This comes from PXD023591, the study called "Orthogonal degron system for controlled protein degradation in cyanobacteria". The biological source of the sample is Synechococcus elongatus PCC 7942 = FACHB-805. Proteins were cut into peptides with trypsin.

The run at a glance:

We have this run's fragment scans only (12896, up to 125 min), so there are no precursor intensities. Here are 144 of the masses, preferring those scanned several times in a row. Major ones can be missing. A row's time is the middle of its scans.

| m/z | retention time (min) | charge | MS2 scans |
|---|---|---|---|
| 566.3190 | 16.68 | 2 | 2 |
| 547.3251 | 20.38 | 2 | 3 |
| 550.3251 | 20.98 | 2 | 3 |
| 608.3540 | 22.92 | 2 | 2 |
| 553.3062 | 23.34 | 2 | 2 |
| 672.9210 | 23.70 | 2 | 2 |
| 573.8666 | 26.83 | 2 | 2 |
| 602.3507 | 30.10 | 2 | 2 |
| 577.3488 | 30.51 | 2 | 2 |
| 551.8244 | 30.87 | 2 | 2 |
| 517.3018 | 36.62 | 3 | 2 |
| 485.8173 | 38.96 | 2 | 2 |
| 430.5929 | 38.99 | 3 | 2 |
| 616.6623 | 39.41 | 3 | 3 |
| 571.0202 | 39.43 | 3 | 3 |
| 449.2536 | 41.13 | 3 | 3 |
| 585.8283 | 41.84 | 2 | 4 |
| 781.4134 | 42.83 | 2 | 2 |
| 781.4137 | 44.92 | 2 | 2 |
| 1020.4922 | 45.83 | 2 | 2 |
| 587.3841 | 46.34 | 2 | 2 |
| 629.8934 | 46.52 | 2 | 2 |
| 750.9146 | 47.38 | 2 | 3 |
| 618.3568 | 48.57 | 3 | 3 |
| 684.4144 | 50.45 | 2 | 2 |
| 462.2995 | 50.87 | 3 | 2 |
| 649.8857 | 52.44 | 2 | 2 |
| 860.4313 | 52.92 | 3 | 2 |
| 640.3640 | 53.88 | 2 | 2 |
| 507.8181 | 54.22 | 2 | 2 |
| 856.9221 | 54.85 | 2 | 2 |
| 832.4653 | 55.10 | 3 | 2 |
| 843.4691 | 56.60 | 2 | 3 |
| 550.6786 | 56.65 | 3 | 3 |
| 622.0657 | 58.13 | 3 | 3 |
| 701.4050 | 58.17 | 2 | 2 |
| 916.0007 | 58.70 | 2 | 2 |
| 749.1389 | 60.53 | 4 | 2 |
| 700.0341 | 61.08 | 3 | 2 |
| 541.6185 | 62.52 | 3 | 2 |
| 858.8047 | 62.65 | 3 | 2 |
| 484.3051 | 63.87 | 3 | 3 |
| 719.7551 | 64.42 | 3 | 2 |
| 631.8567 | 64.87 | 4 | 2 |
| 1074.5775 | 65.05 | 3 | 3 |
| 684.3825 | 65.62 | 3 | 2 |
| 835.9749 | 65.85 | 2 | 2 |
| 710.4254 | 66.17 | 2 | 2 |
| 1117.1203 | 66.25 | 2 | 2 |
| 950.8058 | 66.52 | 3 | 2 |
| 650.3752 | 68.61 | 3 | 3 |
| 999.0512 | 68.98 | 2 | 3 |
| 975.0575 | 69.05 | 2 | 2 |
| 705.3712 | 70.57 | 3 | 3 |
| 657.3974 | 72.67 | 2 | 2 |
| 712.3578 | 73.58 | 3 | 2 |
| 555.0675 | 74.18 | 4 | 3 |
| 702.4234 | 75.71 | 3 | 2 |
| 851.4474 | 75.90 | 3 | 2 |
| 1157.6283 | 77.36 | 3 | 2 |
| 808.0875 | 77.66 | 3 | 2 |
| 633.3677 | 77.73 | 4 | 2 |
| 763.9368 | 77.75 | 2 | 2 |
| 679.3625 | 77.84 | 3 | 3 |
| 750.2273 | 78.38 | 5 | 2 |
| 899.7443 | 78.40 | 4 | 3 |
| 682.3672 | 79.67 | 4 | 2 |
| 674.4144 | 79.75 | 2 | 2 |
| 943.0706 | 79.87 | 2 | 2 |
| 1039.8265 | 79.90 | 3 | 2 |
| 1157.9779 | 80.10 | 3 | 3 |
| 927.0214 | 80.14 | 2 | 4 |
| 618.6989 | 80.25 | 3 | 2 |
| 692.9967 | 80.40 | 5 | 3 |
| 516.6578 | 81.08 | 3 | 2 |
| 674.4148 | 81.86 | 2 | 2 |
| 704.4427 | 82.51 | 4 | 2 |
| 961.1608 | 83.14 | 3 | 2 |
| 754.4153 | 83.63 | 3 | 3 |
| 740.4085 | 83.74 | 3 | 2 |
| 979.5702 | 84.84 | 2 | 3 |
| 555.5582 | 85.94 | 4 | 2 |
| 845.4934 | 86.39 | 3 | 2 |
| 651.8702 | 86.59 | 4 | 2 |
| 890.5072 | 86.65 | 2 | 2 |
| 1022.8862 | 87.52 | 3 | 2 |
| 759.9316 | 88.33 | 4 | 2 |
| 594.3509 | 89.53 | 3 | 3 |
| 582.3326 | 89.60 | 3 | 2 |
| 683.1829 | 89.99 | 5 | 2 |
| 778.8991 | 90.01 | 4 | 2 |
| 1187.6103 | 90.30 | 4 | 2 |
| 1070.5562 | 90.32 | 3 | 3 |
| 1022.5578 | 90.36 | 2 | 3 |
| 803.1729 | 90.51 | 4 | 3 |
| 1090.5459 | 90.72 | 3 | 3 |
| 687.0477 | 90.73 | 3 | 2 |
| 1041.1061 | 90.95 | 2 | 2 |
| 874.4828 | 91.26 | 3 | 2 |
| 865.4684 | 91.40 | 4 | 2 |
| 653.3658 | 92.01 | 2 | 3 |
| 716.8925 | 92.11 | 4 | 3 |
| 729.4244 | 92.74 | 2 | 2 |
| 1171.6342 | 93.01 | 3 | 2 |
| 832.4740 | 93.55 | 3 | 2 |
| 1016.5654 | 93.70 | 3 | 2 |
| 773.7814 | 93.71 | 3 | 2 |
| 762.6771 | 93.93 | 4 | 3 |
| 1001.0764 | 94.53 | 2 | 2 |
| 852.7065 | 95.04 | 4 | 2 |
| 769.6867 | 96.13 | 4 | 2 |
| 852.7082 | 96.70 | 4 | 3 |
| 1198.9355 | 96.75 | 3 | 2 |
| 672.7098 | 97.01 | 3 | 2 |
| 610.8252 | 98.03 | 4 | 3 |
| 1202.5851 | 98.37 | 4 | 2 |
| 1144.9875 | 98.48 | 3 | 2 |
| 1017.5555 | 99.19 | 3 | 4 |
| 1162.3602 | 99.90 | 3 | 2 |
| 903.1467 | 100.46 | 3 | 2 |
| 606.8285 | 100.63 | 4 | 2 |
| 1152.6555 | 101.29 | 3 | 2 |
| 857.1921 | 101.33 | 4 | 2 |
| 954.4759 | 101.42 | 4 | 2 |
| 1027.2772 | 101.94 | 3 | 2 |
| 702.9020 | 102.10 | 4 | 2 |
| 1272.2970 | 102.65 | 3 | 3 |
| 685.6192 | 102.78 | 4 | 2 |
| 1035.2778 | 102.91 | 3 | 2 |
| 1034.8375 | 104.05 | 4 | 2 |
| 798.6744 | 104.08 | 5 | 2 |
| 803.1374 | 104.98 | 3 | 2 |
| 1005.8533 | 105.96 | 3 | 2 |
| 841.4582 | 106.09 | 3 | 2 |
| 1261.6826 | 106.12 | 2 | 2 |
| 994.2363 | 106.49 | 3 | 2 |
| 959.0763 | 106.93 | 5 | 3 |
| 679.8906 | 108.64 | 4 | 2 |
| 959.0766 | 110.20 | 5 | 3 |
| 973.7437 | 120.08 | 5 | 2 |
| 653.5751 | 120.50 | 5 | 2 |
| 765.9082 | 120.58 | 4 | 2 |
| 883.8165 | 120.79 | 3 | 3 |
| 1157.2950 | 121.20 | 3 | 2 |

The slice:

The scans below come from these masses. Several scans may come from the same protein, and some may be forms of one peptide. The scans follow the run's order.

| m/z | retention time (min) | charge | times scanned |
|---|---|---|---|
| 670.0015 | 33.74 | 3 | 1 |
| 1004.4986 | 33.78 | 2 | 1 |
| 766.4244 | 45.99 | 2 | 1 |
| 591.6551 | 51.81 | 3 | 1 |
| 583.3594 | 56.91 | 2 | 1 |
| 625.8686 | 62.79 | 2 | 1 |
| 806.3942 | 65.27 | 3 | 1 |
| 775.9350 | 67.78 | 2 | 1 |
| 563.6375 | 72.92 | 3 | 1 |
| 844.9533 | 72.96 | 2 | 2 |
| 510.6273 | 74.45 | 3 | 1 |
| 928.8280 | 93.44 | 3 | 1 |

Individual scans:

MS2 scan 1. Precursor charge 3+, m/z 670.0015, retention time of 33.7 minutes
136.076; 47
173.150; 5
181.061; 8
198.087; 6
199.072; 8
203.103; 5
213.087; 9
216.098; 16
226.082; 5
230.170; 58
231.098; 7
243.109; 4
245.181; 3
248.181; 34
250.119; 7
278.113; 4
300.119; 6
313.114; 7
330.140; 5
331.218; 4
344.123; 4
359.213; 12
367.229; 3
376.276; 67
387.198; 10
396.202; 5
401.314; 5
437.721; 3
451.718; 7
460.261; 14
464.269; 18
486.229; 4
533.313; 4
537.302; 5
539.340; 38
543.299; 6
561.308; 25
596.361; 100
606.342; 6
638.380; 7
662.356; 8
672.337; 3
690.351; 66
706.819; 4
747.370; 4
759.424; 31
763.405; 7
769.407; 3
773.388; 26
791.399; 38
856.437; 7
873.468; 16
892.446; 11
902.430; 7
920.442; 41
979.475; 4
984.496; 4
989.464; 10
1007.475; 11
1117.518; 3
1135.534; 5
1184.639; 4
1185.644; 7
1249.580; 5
Top candidate: [+229.1629]-ETTETESQNYGYK[+229.1629] (0.99)
Protein: Photosystem II protein D1 2 (psbA2, P04997) (or a close relative)
Peak labels: 596.361 y3, 376.276 y1, 690.351 b4, 230.170 tag ion, 136.076 Y immonium, 920.442 b6, 539.340 y2, 791.399 b5, 759.424 y4, 773.388 b5-H2O, 561.308 b3, 216.098 int SQ, 873.468 y5, 460.261 b2, 359.213 b1, 892.446 a6, 1007.475 b7, 989.464 b7-H2O, 213.087 int TE-H2O, 662.356 a4, 231.098 int TE, 856.437 y5-NH3, 902.430 b6-H2O, 250.119 int NY-CO, 763.405 a5, 198.087 int SQ-H2O, 543.299 b3-H2O, 203.103 int TT, 1249.580 b9, 330.140 int SQN, 1135.534 b8, 243.109 int QN, 979.475 a7, 278.113 int NY, 331.218 a1, 984.496 y6-NH3, 533.313 a3, 1117.518 b8-H2O, 672.337 b4-H2O

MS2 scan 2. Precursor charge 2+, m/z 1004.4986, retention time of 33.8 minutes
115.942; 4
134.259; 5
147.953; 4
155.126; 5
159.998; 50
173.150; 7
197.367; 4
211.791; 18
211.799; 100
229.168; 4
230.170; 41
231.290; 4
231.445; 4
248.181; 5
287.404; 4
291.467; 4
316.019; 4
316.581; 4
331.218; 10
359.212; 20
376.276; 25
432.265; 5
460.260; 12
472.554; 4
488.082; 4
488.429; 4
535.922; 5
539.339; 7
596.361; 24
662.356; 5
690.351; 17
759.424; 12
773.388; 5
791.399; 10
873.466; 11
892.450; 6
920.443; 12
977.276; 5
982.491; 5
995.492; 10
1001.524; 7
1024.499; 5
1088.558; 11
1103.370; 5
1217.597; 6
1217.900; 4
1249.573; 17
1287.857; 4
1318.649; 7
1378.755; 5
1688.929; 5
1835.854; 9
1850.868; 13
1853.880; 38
Same neutral mass as scan 1, at another charge and at about the same time. Recurring here: that scan's b5, b6, b9, y1, y2, y3, y4 and y5.
Top candidate: [+229.1629]-ETTETESQNYGYK[+229.1629] (0.99)
Protein: Photosystem II protein D1 2 (psbA2, P04997) (or a close relative)
Peak labels: 230.170 tag ion, 376.276 y1, 596.361 y3, 359.212 b1, 690.351 b4, 1249.573 b9, 920.443 b6, 759.424 y4, 460.260 b2, 1088.558 y7, 873.466 y5, 331.218 a1, 791.399 b5, 995.492 precursor-H2O++, 1001.524 y6, 539.339 y2, 1318.649 y9, 1217.597 y8, 892.450 a6, 662.356 a4, 432.265 a2, 773.388 b5-H2O

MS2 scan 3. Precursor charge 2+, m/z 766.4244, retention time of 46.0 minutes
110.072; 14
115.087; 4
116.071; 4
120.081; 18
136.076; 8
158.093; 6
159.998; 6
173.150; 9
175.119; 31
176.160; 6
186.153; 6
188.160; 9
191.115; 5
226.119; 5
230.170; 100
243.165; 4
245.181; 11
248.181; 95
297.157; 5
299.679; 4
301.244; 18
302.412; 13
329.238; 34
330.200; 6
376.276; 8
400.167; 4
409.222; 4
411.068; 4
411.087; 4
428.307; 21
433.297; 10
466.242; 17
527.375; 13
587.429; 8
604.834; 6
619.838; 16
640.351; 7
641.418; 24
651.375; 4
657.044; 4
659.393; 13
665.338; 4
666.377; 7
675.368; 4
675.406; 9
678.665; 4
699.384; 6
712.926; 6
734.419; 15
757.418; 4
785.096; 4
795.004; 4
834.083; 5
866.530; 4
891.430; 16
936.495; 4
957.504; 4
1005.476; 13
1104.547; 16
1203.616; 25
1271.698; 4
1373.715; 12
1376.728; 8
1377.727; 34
Top candidate: [+229.1629]-VVVNPQAEGFSR (0.99)
Protein: Phosphodiester glycosidase domain-containing protein (Synpcc7942_0889, Q31PV0)
Peak labels: 230.170 tag ion, 329.238 b1, 175.119 y1, 1203.616 y11, 641.418 b4, 428.307 b2, 301.244 a1, 120.081 F immonium, 466.242 y4, 1104.547 y10, 891.430 y8, 1005.476 y9, 527.375 b3, 158.093 y1-NH3, 297.157 int PQA, 866.530 b6, 757.418 precursor-H2O++, 409.222 y3

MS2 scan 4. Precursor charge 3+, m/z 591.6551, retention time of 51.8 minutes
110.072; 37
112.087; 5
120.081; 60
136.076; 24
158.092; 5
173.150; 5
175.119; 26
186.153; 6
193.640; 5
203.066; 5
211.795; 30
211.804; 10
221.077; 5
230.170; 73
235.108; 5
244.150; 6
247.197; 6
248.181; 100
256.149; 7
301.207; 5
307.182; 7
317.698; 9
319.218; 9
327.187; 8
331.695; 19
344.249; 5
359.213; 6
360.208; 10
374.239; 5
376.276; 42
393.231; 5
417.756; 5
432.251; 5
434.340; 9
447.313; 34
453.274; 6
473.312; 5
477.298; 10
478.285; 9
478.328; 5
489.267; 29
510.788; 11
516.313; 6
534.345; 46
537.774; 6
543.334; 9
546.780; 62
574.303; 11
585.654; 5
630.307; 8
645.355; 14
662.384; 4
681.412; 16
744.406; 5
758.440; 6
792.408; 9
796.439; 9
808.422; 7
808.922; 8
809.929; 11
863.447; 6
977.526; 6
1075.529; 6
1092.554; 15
Top candidate: [+229.1629]-RFELSDDFSAK[+229.1629] (0.99)
Protein: DUF1825 domain-containing protein (Synpcc7942_2572, Q31K17)
Peak labels: 230.170 tag ion, 546.780 b7++, 120.081 F immonium, 534.345 y3, 376.276 y1, 447.313 y2, 489.267 b6++, 331.695 b3++, 681.412 y4, 1092.554 b7, 645.355 b3-NH3, 796.439 y5, 1075.529 b7-NH3, 758.440 b4-NH3, 537.774 b7-H2O++, 516.313 b2-NH3, 977.526 b6, 112.087 R-NH3 immonium, 193.640 b1++, 235.108 int FS, 585.654 precursor-H2O+++, 203.066 int SD, 662.384 b3

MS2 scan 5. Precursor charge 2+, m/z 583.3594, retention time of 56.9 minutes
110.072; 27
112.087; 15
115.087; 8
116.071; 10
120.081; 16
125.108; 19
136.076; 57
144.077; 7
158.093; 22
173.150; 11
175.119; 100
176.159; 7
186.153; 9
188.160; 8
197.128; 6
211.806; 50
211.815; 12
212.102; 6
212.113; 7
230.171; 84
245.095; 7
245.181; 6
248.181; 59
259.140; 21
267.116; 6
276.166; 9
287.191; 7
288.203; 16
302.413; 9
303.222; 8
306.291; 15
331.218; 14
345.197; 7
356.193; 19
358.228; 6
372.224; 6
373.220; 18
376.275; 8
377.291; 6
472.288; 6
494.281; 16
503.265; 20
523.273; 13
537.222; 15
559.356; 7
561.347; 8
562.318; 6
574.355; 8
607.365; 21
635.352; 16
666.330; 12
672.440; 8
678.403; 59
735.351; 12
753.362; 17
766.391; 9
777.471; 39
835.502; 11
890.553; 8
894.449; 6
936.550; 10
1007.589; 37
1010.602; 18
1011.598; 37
Top candidate: [+229.1629]-TYLAVLTR (0.99)
Protein: Sigma-24 (FecI-like) (Synpcc7942_2004, Q31LN5)
Peak labels: 175.119 y1, 230.171 tag ion, 678.403 b4, 136.076 Y immonium, 777.471 b5, 158.093 y1-NH3, 259.140 y2-NH3, 607.365 b3, 494.281 b2, 112.087 R-NH3 immonium, 331.218 b1, 835.502 y7, 276.166 y2, 672.440 y6, 574.355 precursor-H2O++, 890.553 b6, 303.222 a1, 559.356 y5, 372.224 y3-NH3

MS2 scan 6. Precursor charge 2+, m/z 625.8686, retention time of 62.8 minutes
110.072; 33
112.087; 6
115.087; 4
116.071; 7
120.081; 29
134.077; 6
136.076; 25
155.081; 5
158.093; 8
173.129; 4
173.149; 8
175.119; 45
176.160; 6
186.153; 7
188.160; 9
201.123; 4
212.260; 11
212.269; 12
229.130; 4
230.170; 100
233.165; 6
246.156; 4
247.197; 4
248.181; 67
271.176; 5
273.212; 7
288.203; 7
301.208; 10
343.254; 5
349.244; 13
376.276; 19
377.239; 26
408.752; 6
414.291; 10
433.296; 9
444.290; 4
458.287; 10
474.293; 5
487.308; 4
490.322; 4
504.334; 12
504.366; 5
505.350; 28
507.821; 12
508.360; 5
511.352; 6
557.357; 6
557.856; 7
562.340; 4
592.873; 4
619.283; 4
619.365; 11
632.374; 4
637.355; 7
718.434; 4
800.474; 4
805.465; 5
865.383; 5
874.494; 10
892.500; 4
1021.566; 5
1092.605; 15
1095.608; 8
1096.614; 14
Top candidate: [+229.1629]-FLEVSSLAR (0.99)
Protein: Phosphodiester glycosidase domain-containing protein (Synpcc7942_0889, Q31PV0)
Peak labels: 230.170 tag ion, 175.119 y1, 120.081 F immonium, 377.239 b1, 349.244 a1, 619.365 b3, 874.494 y8, 158.093 y1-NH3, 112.087 R-NH3 immonium, 805.465 b5, 632.374 y6, 229.130 y2-NH3, 718.434 b4, 892.500 b6, 246.156 y2, 490.322 b2

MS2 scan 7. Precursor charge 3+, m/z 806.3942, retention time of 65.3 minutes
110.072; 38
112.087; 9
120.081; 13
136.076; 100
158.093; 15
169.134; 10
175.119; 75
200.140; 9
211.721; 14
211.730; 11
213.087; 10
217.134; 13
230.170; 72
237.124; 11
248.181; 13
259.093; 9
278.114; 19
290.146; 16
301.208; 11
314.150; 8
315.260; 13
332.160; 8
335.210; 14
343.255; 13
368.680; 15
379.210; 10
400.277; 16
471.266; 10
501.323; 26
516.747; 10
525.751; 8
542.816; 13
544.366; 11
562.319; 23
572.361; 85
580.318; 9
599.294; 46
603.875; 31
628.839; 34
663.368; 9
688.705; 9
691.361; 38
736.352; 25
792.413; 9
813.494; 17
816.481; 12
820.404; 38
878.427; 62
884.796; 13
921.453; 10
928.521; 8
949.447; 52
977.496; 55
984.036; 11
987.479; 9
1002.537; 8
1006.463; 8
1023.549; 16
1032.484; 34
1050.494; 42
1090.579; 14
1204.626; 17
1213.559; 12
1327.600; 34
Top candidate: [+229.1629]-FGQEEETYNIVAAHGYFGR (0.99)
Protein: Photosystem II protein D1 2 (psbA2, P04997) (or a close relative)
Peak labels: 136.076 Y immonium, 175.119 y1, 230.170 tag ion, 878.427 y8, 977.496 y9, 949.447 b6, 599.294 y5, 1050.494 b7, 820.404 b5, 691.361 b4, 110.072 H immonium, 1032.484 b7-H2O, 1327.600 b9, 736.352 y6, 562.319 b3, 278.114 int YN, 1204.626 y11, 368.680 y6++, 158.093 y1-NH3, 1090.579 y10, 120.081 F immonium, 1213.559 b8, 379.210 y3, 921.453 a6, 259.093 int EE, 792.413 a5, 112.087 R-NH3 immonium, 663.368 a4
Probable co-eluting peptide: [+229.1629]-LGTAPFSNAAPVELRPDGDRDQVQAVIR, 4+, precursor 806.18. Ions: 400.277 b2, 501.323 b3, 572.361 b4, 813.494 y7, 816.481 b6, 928.521 y8

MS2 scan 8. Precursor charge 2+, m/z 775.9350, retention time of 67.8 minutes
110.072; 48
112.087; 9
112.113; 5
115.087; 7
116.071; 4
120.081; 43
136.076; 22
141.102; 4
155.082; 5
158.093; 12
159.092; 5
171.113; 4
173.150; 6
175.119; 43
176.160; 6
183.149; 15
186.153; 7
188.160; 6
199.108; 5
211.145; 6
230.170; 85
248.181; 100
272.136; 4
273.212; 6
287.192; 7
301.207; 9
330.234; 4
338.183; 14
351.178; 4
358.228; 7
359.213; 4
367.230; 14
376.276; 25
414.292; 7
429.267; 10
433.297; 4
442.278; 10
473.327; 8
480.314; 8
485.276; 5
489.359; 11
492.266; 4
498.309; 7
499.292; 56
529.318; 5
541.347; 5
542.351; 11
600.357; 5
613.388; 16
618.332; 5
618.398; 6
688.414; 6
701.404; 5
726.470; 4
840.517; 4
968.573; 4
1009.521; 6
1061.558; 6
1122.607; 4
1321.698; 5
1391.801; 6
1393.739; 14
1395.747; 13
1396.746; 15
Top candidate: [+229.1629]-GAAIAINAGFFNR (0.99)
Protein: Phosphodiester glycosidase domain-containing protein (Synpcc7942_0889, Q31PV0)
Peak labels: 230.170 tag ion, 120.081 F immonium, 175.119 y1, 613.388 b5, 158.093 y1-NH3, 542.351 b4, 429.267 b3, 112.087 R-NH3 immonium, 287.192 b1, 358.228 b2, 1009.521 y9, 968.573 b9, 726.470 b6, 272.136 y2-NH3, 330.234 a2, 840.517 b7, 1122.607 y10

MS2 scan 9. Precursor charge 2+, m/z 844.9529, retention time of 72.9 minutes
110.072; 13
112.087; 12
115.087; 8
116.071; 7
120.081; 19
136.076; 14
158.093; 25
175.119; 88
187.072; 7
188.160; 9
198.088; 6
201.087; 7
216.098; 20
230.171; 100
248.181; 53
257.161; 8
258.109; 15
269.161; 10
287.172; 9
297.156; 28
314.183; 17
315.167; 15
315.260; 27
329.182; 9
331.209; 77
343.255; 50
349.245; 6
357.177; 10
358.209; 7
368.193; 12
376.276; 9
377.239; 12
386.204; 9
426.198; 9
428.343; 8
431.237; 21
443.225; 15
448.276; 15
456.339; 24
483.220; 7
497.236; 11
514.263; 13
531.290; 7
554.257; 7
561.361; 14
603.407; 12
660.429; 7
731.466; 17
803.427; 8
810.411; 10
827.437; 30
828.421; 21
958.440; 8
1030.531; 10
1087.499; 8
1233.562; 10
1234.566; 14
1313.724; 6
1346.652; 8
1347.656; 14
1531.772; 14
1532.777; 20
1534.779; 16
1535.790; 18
Top candidate: [+229.1629]-LIFQYASFNNSR (0.99)
Protein: Photosystem II protein D1 2 (psbA2, P04997) (or a close relative)
Peak labels: 230.171 tag ion, 175.119 y1, 343.255 b1, 315.260 a1, 158.093 y1-NH3, 456.339 b2, 120.081 F immonium, 731.466 b4, 136.076 Y immonium, 1234.566 y10 isotope, 112.087 R-NH3 immonium, 603.407 b3, 1233.562 y10, 958.440 y8, 428.343 a2, 1346.652 y11

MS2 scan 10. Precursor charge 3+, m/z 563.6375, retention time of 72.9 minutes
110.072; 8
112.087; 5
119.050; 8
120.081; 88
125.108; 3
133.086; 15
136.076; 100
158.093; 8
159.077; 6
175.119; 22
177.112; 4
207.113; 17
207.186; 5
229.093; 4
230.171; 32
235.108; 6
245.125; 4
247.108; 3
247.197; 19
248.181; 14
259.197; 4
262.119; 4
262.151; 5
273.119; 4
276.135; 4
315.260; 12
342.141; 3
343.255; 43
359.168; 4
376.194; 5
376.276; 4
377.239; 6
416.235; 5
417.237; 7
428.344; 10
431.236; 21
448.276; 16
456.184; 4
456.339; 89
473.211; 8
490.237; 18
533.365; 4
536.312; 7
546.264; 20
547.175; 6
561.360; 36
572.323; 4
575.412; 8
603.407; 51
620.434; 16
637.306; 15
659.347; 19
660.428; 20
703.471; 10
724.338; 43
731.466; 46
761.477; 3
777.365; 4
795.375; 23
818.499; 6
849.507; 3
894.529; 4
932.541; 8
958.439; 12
Same neutral mass as scan 9, in a different charge state and at about the same time. Shared peaks include that scan's b1, b2, b3, b4, y1 and y8.
Top candidate: [+229.1629]-LIFQYASFNNSR (0.99)
Protein: Photosystem II protein D1 2 (psbA2, P04997) (or a close relative)
Peak labels: 136.076 Y immonium, 456.339 b2, 120.081 F immonium, 603.407 b3, 731.466 b4, 343.255 b1, 724.338 y6, 230.171 tag ion, 795.375 y7, 175.119 y1, 490.237 y4, 207.113 int YA-CO, 637.306 y5, 315.260 a1, 958.439 y8, 428.344 a2, 703.471 a4, 158.093 y1-NH3, 575.412 a3, 473.211 y4-NH3, 159.077 int AS, 235.108 int YA, 376.194 y3, 262.151 y2, 112.087 R-NH3 immonium, 276.135 int FQ, 359.168 y3-NH3, 262.119 int FN, 229.093 int NN, 245.125 y2-NH3, 894.529 b5, 777.365 y7-H2O

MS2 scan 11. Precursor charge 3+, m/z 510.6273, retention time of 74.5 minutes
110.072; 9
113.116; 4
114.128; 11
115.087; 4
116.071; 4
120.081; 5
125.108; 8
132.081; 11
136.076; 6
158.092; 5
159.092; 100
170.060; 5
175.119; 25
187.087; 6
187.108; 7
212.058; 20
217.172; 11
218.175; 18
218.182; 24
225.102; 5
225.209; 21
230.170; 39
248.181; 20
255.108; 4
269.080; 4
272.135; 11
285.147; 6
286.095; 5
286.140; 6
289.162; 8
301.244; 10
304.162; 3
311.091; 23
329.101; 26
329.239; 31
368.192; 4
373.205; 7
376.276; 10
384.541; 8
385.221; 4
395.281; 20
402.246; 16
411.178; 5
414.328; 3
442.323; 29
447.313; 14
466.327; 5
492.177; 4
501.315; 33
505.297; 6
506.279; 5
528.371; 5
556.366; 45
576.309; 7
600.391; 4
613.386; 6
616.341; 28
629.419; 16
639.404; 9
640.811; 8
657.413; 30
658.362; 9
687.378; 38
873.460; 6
Top candidate: [+229.1629]-VINTWADVLNR (0.99)
Protein: Photosystem II protein D1 2 (psbA2, P04997) (or a close relative)
Peak labels: 159.092 W immonium, 556.366 b3, 230.170 tag ion, 687.378 y6, 501.315 y4, 329.239 b1, 657.413 b4, 442.323 b2, 616.341 y5, 175.119 y1, 402.246 y3, 629.419 a4, 272.135 y2-NH3, 301.244 a1, 639.404 b4-H2O, 289.162 y2, 286.140 int ADV, 873.460 y7, 528.371 a3, 158.092 y1-NH3, 385.221 y3-NH3, 414.328 a2

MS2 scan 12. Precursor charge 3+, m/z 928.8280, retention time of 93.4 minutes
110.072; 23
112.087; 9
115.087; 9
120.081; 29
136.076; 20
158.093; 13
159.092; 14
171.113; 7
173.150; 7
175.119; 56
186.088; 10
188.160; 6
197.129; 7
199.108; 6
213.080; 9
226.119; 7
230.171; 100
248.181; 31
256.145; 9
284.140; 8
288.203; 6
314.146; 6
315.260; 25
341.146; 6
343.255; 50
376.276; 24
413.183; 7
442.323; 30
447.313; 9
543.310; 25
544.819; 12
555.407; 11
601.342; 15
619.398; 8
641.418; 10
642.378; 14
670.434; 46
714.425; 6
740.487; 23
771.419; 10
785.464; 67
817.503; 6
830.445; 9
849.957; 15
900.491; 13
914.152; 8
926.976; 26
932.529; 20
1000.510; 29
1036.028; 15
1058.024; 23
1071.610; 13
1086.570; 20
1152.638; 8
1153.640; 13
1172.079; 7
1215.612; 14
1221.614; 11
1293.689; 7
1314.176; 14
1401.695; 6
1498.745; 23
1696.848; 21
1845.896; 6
Top candidate: [+229.1629]-LVLDFDRPTPWEWDAIGQQLR (0.99)
Protein: Phosphodiester glycosidase domain-containing protein (Synpcc7942_0889, Q31PV0)
Peak labels: 230.171 tag ion, 785.464 y7, 175.119 y1, 343.255 b1, 670.434 b4, 442.323 b2, 120.081 F immonium, 1000.510 b14++, 926.976 y15++, 315.260 a1, 1058.024 y17++, 1498.745 y12, 1696.848 y14, 932.529 b6, 1086.570 y9, 1036.028 b15++, 601.342 y5, 849.957 b12++, 159.092 W immonium, 1215.612 y10, 1071.610 b7-NH3, 900.491 y8, 158.093 y1-NH3, 544.819 b7++, 555.407 b3, 1221.614 y20++, 186.088 int GQ, 256.145 int PW-CO, 112.087 R-NH3 immonium, 284.140 int PW, 171.113 int IG, 413.183 int PWE, 1172.079 y19++, 1401.695 y11, 199.108 int PT, 314.146 int GQQ, 288.203 y2, 714.425 y6, 817.503 b5
Probable co-eluting peptide: [+229.1629]-AAGNVEANDVDEDFLLALEHGM[+15.9949]PPTGGLGIGIDR, 4+, precursor 927.97. Ions: 543.310 b4, 642.378 b5, 771.419 b6, 1152.638 y12

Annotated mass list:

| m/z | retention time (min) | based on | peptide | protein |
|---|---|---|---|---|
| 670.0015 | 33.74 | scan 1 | [+229.1629]-ETTETESQNYGYK[+229.1629] | psbA2 (or a close relative) |
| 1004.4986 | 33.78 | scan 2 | [+229.1629]-ETTETESQNYGYK[+229.1629] | psbA2 (or a close relative) |
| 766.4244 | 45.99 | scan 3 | [+229.1629]-VVVNPQAEGFSR | Phosphodiester glycosidase domain-containing protein (Q31PV0) |
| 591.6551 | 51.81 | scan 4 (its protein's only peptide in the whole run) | [+229.1629]-RFELSDDFSAK[+229.1629] | DUF1825 domain-containing protein (Q31K17) (rests on one peptide) |
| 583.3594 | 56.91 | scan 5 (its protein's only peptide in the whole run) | [+229.1629]-TYLAVLTR | Sigma-24 (FecI-like) (Q31LN5) (rests on one peptide) |
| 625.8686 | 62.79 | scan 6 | [+229.1629]-FLEVSSLAR | Phosphodiester glycosidase domain-containing protein (Q31PV0) |
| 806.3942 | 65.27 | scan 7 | [+229.1629]-FGQEEETYNIVAAHGYFGR | psbA2 (or a close relative) |
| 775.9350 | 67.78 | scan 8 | [+229.1629]-GAAIAINAGFFNR | Phosphodiester glycosidase domain-containing protein (Q31PV0) |
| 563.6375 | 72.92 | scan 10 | [+229.1629]-LIFQYASFNNSR | psbA2 (or a close relative) |
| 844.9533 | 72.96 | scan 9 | [+229.1629]-LIFQYASFNNSR | psbA2 (or a close relative) |
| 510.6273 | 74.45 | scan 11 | [+229.1629]-VINTWADVLNR | psbA2 (or a close relative) |
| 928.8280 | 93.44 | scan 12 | [+229.1629]-LVLDFDRPTPWEWDAIGQQLR | Phosphodiester glycosidase domain-containing protein (Q31PV0) |

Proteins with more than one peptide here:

- Scans 1, 2, 7, 9, 10 and 11: 4 peptides of Photosystem II protein D1 2 (psbA2, P04997). These scans cover residues 226-269 and 313-323 of its 360 residues. Each could also come from a close relative.
- Scans 3, 6, 8 and 12: 4 peptides of Phosphodiester glycosidase domain-containing protein (Synpcc7942_0889, Q31PV0). These scans cover residues 120-128, 164-184, 320-332 and 498-509 of its 605 residues.